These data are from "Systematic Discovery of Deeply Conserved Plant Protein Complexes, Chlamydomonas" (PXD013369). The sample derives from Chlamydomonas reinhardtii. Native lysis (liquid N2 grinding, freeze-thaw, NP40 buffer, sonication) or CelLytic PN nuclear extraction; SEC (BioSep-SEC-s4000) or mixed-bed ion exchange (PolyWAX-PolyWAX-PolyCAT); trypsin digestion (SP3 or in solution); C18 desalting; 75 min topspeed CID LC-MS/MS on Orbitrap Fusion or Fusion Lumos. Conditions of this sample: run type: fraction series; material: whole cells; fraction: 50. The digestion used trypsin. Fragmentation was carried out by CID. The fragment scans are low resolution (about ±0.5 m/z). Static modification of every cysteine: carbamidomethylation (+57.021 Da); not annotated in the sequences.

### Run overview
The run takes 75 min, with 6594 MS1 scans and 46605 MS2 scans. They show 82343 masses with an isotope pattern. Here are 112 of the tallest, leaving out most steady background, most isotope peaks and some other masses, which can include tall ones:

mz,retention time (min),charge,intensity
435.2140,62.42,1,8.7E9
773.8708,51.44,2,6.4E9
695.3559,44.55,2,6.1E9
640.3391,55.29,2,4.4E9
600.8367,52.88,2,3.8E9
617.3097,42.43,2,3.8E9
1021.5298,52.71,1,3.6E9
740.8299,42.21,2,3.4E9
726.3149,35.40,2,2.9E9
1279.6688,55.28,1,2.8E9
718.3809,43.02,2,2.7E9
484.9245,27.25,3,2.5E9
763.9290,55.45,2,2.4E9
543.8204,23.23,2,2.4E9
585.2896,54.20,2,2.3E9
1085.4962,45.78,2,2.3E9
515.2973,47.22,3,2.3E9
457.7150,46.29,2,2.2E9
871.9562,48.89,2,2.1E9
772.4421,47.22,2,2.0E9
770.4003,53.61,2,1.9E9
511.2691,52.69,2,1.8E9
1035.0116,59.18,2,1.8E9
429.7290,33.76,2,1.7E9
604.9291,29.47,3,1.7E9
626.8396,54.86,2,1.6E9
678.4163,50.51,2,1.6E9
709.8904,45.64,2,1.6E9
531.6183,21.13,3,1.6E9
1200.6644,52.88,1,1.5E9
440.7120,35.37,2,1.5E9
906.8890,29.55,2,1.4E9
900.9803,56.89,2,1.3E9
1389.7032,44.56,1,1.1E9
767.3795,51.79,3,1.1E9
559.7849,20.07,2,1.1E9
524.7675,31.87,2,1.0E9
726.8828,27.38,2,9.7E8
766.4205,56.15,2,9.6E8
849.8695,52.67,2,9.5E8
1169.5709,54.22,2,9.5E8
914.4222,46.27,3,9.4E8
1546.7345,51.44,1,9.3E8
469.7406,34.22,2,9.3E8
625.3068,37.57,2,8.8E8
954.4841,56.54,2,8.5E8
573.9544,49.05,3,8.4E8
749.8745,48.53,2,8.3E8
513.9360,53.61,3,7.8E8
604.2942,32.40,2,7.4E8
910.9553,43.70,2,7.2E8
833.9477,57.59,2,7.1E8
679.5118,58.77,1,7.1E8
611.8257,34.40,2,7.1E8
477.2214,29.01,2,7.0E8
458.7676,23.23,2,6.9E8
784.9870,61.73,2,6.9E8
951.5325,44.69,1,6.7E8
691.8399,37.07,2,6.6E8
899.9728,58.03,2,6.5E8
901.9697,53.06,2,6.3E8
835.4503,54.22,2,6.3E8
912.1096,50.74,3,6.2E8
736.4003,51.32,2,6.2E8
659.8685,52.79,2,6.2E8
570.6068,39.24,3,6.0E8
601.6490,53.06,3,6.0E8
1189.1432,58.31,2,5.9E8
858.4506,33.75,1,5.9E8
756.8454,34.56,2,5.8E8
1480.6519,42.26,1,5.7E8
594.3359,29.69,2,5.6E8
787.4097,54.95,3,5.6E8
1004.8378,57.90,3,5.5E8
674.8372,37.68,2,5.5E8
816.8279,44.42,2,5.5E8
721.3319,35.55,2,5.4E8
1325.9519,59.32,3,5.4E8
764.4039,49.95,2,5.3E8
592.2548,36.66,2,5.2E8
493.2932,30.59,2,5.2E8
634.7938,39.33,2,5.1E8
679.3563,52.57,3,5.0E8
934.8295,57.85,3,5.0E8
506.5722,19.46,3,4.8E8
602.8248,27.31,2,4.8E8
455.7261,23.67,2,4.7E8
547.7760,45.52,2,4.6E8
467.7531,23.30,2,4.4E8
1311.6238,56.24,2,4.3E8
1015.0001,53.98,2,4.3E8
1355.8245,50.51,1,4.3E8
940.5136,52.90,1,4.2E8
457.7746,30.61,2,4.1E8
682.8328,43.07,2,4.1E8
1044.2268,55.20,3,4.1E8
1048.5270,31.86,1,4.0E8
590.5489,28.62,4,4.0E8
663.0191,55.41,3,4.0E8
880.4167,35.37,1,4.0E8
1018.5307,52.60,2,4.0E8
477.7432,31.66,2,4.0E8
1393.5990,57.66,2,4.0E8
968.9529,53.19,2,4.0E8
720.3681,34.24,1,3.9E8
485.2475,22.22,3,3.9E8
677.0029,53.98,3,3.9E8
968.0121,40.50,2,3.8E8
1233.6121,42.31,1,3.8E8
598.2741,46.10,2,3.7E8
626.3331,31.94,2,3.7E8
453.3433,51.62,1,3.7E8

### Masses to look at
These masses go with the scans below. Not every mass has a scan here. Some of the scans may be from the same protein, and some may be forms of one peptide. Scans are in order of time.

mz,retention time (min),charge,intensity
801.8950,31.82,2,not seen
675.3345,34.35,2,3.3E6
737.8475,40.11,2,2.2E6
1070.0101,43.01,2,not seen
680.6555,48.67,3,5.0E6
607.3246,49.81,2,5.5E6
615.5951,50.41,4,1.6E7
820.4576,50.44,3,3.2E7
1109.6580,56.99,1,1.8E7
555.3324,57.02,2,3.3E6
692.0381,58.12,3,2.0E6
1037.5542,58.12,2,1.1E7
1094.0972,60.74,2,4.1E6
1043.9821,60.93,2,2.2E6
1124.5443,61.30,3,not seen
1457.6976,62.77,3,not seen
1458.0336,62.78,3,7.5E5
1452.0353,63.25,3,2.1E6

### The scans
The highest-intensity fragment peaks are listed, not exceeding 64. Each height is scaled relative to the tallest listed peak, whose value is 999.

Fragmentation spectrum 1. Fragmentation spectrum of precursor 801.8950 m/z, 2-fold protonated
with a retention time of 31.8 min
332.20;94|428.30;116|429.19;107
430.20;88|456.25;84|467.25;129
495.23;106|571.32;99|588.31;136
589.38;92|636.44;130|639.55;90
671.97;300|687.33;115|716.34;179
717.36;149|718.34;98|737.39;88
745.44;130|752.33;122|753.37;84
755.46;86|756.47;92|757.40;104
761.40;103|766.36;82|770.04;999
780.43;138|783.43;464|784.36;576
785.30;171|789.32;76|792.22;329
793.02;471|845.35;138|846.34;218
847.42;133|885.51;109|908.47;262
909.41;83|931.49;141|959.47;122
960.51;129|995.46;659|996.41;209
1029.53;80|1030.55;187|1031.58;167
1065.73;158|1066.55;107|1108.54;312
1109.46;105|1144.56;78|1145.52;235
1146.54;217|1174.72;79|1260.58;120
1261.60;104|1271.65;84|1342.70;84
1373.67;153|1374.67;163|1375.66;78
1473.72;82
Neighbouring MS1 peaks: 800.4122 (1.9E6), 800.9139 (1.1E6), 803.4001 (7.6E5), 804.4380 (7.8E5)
Shortlist:
#1 LFAYISGANEDM(ox)KK | 99%
Peak assignments:
  332.20 b3
  467.25 a4
  495.23 b4
  636.44 y11^2+
  671.97 y12^2+
  745.44 y13^2+
  752.33 b7
  780.43 y6
  793.02 precursor-H2O^2+
  908.47 y8
  909.41 y8 isotope
  995.46 y9
  996.41 y9 isotope
  1108.54 y10
  1109.46 y10 isotope
  1271.65 y11
  1342.70 y12

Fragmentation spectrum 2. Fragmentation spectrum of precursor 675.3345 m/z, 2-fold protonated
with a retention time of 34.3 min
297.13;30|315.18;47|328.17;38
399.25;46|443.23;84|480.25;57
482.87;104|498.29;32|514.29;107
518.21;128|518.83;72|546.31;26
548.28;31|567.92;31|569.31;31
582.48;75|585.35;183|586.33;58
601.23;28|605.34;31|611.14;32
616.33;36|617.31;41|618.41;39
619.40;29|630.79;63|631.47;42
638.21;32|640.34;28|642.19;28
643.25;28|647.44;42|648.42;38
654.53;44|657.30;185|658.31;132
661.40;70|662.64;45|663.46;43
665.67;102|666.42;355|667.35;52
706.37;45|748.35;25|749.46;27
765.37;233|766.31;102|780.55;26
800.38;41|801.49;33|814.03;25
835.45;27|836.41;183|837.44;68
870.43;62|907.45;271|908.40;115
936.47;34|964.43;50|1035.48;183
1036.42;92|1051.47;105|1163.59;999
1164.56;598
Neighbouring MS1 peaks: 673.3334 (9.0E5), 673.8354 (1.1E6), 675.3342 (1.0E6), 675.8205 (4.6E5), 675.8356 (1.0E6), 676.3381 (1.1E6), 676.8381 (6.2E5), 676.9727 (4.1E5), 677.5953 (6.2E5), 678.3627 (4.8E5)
Shortlist:
#1 HNEVWVAAGAQPA | 99%
Peak assignments:
  297.13 y3-H2O
  315.18 y3
  443.23 y5
  480.25 b4
  482.87 b9^2+
  514.29 y6
  518.21 b10^2+
  585.35 y7
  586.33 y7 isotope
  666.42 precursor-H2O^2+
  748.35 b6-NH3
  765.37 b6
  766.31 b6 isotope
  836.41 b7
  837.44 b7 isotope
  870.43 y9
  907.45 b8
  908.40 b8 isotope
  936.47 a9
  964.43 b9
  1035.48 b10
  1036.42 b10 isotope
  1163.59 b11
  1164.56 b11 isotope

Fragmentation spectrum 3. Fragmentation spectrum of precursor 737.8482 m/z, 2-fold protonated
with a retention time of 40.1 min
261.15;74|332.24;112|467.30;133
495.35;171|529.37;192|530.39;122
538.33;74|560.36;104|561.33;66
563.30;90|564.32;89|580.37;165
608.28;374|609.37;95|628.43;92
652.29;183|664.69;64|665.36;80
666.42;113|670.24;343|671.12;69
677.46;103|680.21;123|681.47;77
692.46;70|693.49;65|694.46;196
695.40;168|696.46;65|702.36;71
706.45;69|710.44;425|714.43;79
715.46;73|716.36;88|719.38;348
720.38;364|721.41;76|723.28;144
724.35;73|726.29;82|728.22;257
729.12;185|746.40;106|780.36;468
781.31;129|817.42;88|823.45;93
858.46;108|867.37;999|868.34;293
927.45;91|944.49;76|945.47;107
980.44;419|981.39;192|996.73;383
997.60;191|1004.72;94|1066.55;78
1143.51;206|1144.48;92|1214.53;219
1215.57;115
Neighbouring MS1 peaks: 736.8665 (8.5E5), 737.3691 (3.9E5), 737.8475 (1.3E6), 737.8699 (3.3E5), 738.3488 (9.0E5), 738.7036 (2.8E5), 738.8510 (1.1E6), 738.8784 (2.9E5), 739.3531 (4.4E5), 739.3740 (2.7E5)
Against scan 1, the neutral mass is about 128.09 Da lighter. Recurring here: that scan's b3 and b4. Moved by the same mass: that scan's y6 to 652.29 (y5 here), y8 to 780.36 (y7 here), y9 to 867.37 (y8 here), y10 to 980.44 (y9 here), y11 to 1143.51 (y10 here).
Shortlist:
#1 LFAYISGANEDM(ox)K | 99%
Peak assignments:
  261.15 b2
  332.24 b3
  467.30 a4
  495.35 b4
  538.33 y4
  580.37 a5
  608.28 b5
  609.37 b5 isotope
  652.29 y5
  677.46 b6-H2O
  681.47 y12^2+
  723.28 y6
  724.35 y6 isotope
  780.36 y7
  781.31 y7 isotope
  823.45 b8
  867.37 y8
  868.34 y8 isotope
  980.44 y9
  981.39 y9 isotope
  1066.55 b10
  1143.51 y10
  1144.48 y10 isotope
  1214.53 y11
  1215.57 y11 isotope

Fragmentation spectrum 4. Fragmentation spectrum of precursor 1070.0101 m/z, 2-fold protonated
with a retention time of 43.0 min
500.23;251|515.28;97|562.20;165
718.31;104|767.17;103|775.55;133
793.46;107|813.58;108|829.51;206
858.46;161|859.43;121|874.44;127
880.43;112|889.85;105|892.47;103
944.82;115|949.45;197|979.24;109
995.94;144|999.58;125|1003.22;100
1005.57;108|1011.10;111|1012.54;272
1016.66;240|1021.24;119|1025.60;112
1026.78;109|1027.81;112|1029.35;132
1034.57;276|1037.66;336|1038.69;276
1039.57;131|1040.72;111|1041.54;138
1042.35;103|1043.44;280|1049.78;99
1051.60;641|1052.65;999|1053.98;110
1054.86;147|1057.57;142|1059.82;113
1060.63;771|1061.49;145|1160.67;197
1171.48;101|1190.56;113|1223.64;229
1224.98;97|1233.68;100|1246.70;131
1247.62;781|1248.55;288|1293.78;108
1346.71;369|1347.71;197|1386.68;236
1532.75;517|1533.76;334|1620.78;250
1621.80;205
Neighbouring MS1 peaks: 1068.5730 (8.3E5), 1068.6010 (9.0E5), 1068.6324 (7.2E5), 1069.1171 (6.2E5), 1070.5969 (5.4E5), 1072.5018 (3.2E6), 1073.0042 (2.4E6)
Shortlist:
#1 SYEAGVWVSTNVQGVHYDK | 99%
Peak assignments:
  562.20 y4
  718.31 y6
  767.17 y13^2+
  793.46 b7
  874.44 b8-H2O
  880.43 y16^2+
  892.47 b8
  1041.54 y9-H2O
  1042.35 y9-H2O isotope
  1060.63 precursor-H2O^2+
  1160.67 y10
  1247.62 y11
  1248.55 y11 isotope
  1346.71 y12
  1347.71 y12 isotope
  1532.75 y13
  1533.76 y13 isotope

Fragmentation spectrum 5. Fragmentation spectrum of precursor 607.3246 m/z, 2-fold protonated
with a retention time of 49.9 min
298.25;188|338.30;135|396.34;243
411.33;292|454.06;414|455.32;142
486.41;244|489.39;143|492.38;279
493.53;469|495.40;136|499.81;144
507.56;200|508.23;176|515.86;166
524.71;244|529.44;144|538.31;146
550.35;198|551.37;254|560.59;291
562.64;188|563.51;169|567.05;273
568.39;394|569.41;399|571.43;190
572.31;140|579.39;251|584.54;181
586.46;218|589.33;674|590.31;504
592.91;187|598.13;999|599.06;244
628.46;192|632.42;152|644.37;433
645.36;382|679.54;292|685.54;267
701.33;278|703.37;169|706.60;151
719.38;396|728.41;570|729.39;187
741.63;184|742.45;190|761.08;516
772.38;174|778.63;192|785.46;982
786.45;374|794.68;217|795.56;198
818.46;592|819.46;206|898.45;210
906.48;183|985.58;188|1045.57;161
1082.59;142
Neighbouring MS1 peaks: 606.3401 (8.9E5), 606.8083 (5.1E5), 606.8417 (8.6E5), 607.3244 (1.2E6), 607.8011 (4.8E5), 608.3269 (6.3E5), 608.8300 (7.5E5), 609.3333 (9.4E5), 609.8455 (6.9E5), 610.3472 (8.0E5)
Shortlist:
#1 DLSLGPDVELR | 98%
Peak assignments:
  298.25 b3-H2O
  411.33 b4-H2O
  486.41 b5
  493.53 y9^2+
  598.13 precursor-H2O^2+
  728.41 y6
  729.39 y6 isotope
  785.46 y7
  786.45 y7 isotope
  898.45 y8
  985.58 y9

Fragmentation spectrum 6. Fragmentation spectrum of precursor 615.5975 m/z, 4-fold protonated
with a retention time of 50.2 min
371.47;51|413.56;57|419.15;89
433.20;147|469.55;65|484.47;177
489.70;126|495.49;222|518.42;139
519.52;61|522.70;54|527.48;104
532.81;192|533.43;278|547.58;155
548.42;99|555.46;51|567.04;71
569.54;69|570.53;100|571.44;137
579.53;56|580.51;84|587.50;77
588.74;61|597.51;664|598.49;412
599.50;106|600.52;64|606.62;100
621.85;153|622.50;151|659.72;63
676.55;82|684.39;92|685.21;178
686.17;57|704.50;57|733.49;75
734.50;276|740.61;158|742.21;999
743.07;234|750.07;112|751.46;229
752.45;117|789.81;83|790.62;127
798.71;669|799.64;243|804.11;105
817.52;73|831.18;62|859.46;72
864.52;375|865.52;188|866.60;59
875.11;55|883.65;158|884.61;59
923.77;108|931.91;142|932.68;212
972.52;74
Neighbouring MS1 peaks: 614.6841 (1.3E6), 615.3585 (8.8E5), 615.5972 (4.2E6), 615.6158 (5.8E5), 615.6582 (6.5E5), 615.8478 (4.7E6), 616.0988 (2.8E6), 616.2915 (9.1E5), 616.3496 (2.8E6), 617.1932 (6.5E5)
Shortlist:
#1 IQELLPGILNQM(ox)GPDSLVHLKK | 90%
Peak assignments:
  484.47 b4
  547.58 y10^2+
  597.51 b5
  685.21 y12^2+
  742.21 y13^2+
  751.46 b7
  752.45 b7 isotope
  798.71 y14^2+
  864.52 b8
  865.52 b8 isotope
  883.65 y16^2+

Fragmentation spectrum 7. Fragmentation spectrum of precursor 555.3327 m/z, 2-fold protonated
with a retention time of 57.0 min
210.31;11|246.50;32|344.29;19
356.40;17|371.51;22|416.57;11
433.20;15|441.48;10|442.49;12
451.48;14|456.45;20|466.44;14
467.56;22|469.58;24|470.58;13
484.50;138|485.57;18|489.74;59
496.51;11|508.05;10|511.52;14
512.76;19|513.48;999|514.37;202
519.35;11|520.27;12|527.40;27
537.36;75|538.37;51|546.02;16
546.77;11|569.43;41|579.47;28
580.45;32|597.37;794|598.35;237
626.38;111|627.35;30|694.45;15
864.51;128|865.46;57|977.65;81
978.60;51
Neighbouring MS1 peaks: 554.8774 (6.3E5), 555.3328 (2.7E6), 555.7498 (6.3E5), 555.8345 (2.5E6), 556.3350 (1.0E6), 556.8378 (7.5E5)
Against scan 6, the neutral mass is about 1349.71 Da lighter. Recurring here: scan 6's b4, b5 and b8.
Shortlist:
#1 IQELLPGILN | 99%
Peak assignments:
  371.51 b3
  467.56 b4-NH3
  484.50 b4
  485.57 b4 isotope
  513.48 y5
  514.37 y5 isotope
  569.43 a5
  579.47 b5-H2O
  580.45 b5-NH3
  597.37 b5
  598.35 b5 isotope
  626.38 y6
  627.35 y6 isotope
  864.51 b8
  865.46 b8 isotope
  977.65 b9

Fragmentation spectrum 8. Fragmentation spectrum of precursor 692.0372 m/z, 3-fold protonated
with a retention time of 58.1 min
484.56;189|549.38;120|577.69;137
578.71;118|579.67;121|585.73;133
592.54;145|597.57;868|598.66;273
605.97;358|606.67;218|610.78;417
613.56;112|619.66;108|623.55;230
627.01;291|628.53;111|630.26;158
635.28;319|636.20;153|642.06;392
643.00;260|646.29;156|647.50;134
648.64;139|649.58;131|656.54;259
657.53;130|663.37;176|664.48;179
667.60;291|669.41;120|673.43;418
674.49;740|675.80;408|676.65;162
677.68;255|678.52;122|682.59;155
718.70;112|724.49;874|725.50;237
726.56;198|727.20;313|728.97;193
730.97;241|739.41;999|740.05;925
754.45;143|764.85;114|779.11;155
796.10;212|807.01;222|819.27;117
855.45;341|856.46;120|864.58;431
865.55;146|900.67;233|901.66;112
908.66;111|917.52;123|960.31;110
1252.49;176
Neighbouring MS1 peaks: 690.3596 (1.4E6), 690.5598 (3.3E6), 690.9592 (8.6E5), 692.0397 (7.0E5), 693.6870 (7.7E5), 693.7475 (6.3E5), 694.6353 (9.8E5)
Compared with scan 6, the neutral mass is about 385.27 Da lighter. Recurring here: scan 6's b5 and b8. Moved by the same mass, divided by the ion's charge: that scan's y13^2+ to 549.38 (y10^2+ here), y14^2+ to 605.97 (y11^2+ here).
Shortlist:
#1 IQELLPGILNQMGPDSLVH | 90%
Peak assignments:
  549.38 y10^2+
  597.57 b5
  598.66 b5 isotope
  605.97 y11^2+
  610.78 b11^2+
  675.80 b12^2+
  724.49 y7
  725.50 y7 isotope
  739.41 y14^2+
  796.10 y15^2+
  855.45 y8
  856.46 y8 isotope
  864.58 b8
  865.55 b8 isotope
  960.31 b18^2+

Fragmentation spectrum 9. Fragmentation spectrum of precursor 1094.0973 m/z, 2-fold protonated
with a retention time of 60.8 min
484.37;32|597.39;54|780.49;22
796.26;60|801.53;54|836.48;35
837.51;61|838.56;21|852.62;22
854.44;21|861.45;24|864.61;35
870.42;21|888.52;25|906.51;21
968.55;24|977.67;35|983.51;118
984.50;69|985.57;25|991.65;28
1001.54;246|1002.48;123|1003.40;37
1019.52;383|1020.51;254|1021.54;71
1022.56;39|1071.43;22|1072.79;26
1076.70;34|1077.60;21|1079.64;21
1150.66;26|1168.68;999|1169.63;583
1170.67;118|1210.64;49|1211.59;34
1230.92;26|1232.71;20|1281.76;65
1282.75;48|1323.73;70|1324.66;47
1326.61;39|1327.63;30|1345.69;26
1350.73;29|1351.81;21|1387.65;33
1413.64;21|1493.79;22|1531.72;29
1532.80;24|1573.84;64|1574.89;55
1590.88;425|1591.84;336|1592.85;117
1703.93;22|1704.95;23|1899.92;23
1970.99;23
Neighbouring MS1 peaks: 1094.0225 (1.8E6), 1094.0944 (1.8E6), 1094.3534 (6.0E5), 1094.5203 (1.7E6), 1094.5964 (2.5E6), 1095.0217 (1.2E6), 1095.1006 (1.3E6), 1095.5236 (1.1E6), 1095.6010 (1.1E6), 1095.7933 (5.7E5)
Compared with scan 8, the neutral mass is about 113.09 Da heavier. Recurring here: that scan's b5 and b8. Moved by the same mass, divided by the ion's charge: that scan's y7 to 837.51 (y8 here), y8 to 968.55 (y9 here), y15^2+ to 852.62 (y16^2+ here).
Shortlist:
#1 IQELLPGILNQMGPDSLVHL | 90%
Peak assignments:
  484.37 b4
  597.39 b5
  780.49 y7
  836.48 a8
  837.51 y8
  838.56 y8 isotope
  852.62 y16^2+
  864.61 b8
  968.55 y9
  977.67 b9
  1019.52 b19-H2O^2+
  1079.64 y10-NH3
  1210.64 y11
  1211.59 y11 isotope
  1323.73 y12
  1324.66 y12 isotope
  1350.73 b12
  1351.81 b12 isotope
  1493.79 y14
  1573.84 y15-NH3
  1574.89 y15-NH3 isotope
  1590.88 y15
  1591.84 y15 isotope
  1703.93 y16
  1704.95 y16 isotope

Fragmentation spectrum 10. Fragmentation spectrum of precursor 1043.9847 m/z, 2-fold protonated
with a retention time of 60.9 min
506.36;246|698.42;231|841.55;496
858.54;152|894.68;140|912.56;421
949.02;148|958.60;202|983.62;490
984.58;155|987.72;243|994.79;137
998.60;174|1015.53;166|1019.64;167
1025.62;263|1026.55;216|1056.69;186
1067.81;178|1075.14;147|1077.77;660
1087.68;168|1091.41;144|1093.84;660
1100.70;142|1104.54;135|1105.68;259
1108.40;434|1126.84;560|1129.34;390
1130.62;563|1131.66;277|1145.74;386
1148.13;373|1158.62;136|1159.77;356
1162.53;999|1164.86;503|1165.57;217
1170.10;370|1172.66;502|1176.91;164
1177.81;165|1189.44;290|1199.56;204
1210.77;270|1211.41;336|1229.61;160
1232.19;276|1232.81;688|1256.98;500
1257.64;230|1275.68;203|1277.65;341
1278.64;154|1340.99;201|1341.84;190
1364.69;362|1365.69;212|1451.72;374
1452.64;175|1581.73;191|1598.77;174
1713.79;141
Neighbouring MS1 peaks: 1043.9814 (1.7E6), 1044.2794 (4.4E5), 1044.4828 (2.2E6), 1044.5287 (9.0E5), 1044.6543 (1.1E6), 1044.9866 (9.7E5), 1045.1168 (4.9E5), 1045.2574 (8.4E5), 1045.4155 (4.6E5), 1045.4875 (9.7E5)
Shortlist:
#1 LPYDFSSFFAAGYDSPFR | 99%
Peak assignments:
  506.36 y4
  841.55 y7
  912.56 y8
  983.62 y9
  984.58 y9 isotope
  987.72 y17^2+
  1104.54 b9
  1130.62 y10
  1131.66 y10 isotope
  1275.68 a12
  1277.65 y11
  1278.64 y11 isotope
  1364.69 y12
  1365.69 y12 isotope
  1451.72 y13
  1452.64 y13 isotope
  1581.73 b14
  1598.77 y14
  1713.79 y15

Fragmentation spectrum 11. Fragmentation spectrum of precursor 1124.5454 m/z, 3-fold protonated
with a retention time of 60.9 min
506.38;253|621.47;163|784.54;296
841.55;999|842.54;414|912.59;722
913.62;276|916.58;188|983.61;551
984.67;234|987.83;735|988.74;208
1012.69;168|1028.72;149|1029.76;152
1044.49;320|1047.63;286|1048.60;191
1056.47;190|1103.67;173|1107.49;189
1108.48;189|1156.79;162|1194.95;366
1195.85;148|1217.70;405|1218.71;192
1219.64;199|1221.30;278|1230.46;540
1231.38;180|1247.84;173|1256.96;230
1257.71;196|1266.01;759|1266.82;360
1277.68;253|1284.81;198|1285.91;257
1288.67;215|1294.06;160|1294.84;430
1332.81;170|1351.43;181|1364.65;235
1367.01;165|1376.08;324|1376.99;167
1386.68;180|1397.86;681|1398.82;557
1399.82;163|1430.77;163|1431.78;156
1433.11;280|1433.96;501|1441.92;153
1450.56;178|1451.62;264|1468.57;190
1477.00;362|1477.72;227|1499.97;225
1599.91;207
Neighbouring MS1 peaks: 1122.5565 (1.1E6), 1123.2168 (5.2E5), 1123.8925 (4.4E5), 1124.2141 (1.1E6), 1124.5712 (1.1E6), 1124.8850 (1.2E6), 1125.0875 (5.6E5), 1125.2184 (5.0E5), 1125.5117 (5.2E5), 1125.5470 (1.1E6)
Shortlist: no reliable match

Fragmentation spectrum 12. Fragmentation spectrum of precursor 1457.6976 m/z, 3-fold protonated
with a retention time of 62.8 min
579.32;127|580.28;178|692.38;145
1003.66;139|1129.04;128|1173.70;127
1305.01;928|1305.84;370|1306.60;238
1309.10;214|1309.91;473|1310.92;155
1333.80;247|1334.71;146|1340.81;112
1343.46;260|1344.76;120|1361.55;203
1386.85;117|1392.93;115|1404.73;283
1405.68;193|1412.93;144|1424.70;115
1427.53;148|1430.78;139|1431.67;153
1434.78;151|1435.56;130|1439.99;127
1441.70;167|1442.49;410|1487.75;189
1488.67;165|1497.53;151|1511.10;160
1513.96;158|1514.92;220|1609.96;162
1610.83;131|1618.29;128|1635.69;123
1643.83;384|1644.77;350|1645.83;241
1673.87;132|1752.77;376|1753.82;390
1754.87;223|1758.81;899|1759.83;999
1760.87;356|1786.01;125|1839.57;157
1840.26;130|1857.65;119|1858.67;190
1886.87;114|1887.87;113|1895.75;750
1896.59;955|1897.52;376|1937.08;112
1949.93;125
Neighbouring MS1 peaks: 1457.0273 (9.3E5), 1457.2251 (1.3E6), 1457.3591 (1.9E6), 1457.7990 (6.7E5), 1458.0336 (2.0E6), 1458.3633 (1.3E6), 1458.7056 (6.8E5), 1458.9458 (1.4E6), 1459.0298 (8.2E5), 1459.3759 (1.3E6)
Shortlist:
#1 VSFFVPFDM(ox)QESGPPAPVDSTLFVDPAAATDYYVLSYPGR via the M+2 peak | 85%
#2 VSFFVPFDM(ox)Q(deam)ESGPPAPVDSTLFVDPAAATDYYVLSYPGR via the M+1 peak | 5%
A deamidated peptide is hard to tell from a heavier isotope of the unmodified one.
Peak assignments, assuming the first:
  579.32 y5
  580.28 b5
  692.38 y6
  1309.10 y24^2+
  1343.46 b11
  1344.76 y25^2+
  1404.73 y12
  1405.68 y12 isotope
  1441.70 y27^2+
  1487.75 b13
  1488.67 b13 isotope
  1513.96 y29^2+
  1643.83 y15
  1644.77 y15 isotope
  1752.77 b16
  1753.82 b16 isotope
  1758.81 y16
  1759.83 y16 isotope
  1839.57 b34^2+
  1895.75 y35^2+ or b35^2+

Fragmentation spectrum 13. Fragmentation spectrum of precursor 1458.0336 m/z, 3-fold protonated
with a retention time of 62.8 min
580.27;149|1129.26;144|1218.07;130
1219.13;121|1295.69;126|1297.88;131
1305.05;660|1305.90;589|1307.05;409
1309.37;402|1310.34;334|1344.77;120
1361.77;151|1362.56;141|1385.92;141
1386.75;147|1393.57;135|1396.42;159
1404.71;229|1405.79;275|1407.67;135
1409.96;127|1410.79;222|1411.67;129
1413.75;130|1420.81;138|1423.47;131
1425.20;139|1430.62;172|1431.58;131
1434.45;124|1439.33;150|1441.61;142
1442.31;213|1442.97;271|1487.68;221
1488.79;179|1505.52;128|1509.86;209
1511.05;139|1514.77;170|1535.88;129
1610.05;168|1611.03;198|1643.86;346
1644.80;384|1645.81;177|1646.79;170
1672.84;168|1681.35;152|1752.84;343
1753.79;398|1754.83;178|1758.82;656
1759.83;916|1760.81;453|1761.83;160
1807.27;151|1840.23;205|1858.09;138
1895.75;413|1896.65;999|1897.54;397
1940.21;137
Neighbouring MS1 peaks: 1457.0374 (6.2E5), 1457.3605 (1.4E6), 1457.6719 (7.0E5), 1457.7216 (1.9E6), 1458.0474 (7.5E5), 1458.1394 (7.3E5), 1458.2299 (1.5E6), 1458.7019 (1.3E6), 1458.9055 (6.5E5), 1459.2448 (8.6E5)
Shortlist:
#1 VSFFVPFDM(ox)QESGPPAPVDSTLFVDPAAATDYYVLSYPGR via the M+3 peak | 75%
#2 VSFFVPFDM(ox)Q(deam)ESGPPAPVDSTLFVDPAAATDYYVLSYPGR via the M+2 peak | 10%
A deamidated peptide is hard to tell from a heavier isotope of the unmodified one.
Peak assignments, assuming the first:
  580.27 b5
  1309.37 y24^2+
  1344.77 y25^2+
  1386.75 y12-H2O
  1393.57 y26^2+
  1404.71 y12
  1430.62 b12
  1431.58 b12 isotope
  1441.61 y27^2+
  1487.68 b13
  1488.79 b13 isotope
  1509.86 b29-H2O^2+
  1643.86 y15
  1644.80 y15 isotope
  1752.84 b16
  1753.79 b16 isotope
  1758.82 y16
  1895.75 y35^2+ or b35^2+

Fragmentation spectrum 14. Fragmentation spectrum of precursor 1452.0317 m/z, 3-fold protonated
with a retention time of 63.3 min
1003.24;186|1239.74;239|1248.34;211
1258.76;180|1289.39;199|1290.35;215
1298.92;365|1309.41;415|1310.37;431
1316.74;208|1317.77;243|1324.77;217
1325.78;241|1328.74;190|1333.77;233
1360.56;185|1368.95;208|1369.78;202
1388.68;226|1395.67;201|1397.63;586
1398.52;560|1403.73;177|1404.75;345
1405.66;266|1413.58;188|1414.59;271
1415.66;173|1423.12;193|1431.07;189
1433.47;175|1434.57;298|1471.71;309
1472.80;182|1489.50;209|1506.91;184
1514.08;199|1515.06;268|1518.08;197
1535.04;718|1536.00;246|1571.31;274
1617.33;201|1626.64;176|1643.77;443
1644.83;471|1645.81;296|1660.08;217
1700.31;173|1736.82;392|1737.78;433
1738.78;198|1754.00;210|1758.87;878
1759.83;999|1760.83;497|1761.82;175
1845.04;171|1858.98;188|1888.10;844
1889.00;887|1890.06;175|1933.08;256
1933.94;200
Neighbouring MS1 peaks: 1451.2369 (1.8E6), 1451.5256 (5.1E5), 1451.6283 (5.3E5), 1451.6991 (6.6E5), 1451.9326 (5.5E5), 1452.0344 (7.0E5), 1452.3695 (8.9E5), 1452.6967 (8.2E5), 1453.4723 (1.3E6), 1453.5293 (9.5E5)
Shortlist:
#1 VSFFVPFDMQESGPPAPVDSTLFVDPAAATDYYVLSYPGR via the M+1 peak | 90%
Peak assignments:
  1003.24 y18^2+
  1239.74 b23-H2O^2+
  1289.39 b24-H2O^2+
  1309.41 y24^2+
  1333.77 y11
  1397.63 b12-NH3
  1398.52 b12-NH3 isotope
  1404.75 y12
  1405.66 y12 isotope
  1414.59 b12
  1415.66 b12 isotope
  1471.71 b13
  1472.80 b13 isotope
  1514.08 y29^2+
  1643.77 y15
  1644.83 y15 isotope
  1700.31 b32^2+
  1736.82 b16
  1737.78 b16 isotope
  1758.87 y16
  1759.83 y16 isotope
  1888.10 b35^2+
  1933.08 b18
  1933.94 b18 isotope

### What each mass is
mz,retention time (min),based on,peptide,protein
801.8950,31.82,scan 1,LFAYISGANEDM(ox)KK,SOUL heme-binding protein (A0A2K3DQW1)
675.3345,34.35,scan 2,HNEVWVAAGAQPA,SOUL heme-binding protein (A0A2K3DQW1)
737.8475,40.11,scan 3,LFAYISGANEDM(ox)K,SOUL heme-binding protein (A0A2K3DQW1)
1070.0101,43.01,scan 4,SYEAGVWVSTNVQGVHYDK,SOUL heme-binding protein (A0A2K3DQW1)
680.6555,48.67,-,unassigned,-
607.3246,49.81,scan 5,DLSLGPDVELR,SOUL heme-binding protein (A0A2K3DQW1)
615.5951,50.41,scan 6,IQELLPGILNQM(ox)GPDSLVHLKK,Nascent polypeptide-associated complex subunit beta (A8JBX6)
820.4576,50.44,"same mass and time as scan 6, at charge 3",IQELLPGILNQM(ox)GPDSLVHLKK,Nascent polypeptide-associated complex subunit beta (A8JBX6)
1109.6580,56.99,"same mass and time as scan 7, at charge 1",IQELLPGILN,Nascent polypeptide-associated complex subunit beta (A8JBX6)
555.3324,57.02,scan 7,IQELLPGILN,Nascent polypeptide-associated complex subunit beta (A8JBX6)
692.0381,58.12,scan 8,IQELLPGILNQMGPDSLVH,Nascent polypeptide-associated complex subunit beta (A8JBX6)
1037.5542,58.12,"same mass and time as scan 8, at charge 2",IQELLPGILNQMGPDSLVH,Nascent polypeptide-associated complex subunit beta (A8JBX6)
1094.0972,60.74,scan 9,IQELLPGILNQMGPDSLVHL,Nascent polypeptide-associated complex subunit beta (A8JBX6)
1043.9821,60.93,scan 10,LPYDFSSFFAAGYDSPFR,SOUL heme-binding protein (A0A2K3DQW1)
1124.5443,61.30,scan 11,unassigned,-
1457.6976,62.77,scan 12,VSFFVPFDM(ox)QESGPPAPVDSTLFVDPAAATDYYVLSYPGR via the M+2 peak,SOUL heme-binding protein (A0A2K3DQW1)
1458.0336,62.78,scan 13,VSFFVPFDM(ox)QESGPPAPVDSTLFVDPAAATDYYVLSYPGR via the M+3 peak (uncertain),SOUL heme-binding protein (A0A2K3DQW1)
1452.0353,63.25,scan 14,VSFFVPFDMQESGPPAPVDSTLFVDPAAATDYYVLSYPGR via the M+1 peak,SOUL heme-binding protein (A0A2K3DQW1)

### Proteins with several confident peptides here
- Scans 1, 2, 3, 4, 5, 10, 12, 13 and 14: 7 peptides of SOUL heme-binding protein (CHLRE_06g299700v5, A0A2K3DQW1). These scans cover residues 38-67, 76-89, 114-153, 175-192 and 197-209 of its 217 residues.
- Scans 6, 7, 8 and 9: 4 peptides of Nascent polypeptide-associated complex subunit beta (CHLRE_03g213537v5, A8JBX6). These scans cover residues 93-114 of its 163 residues.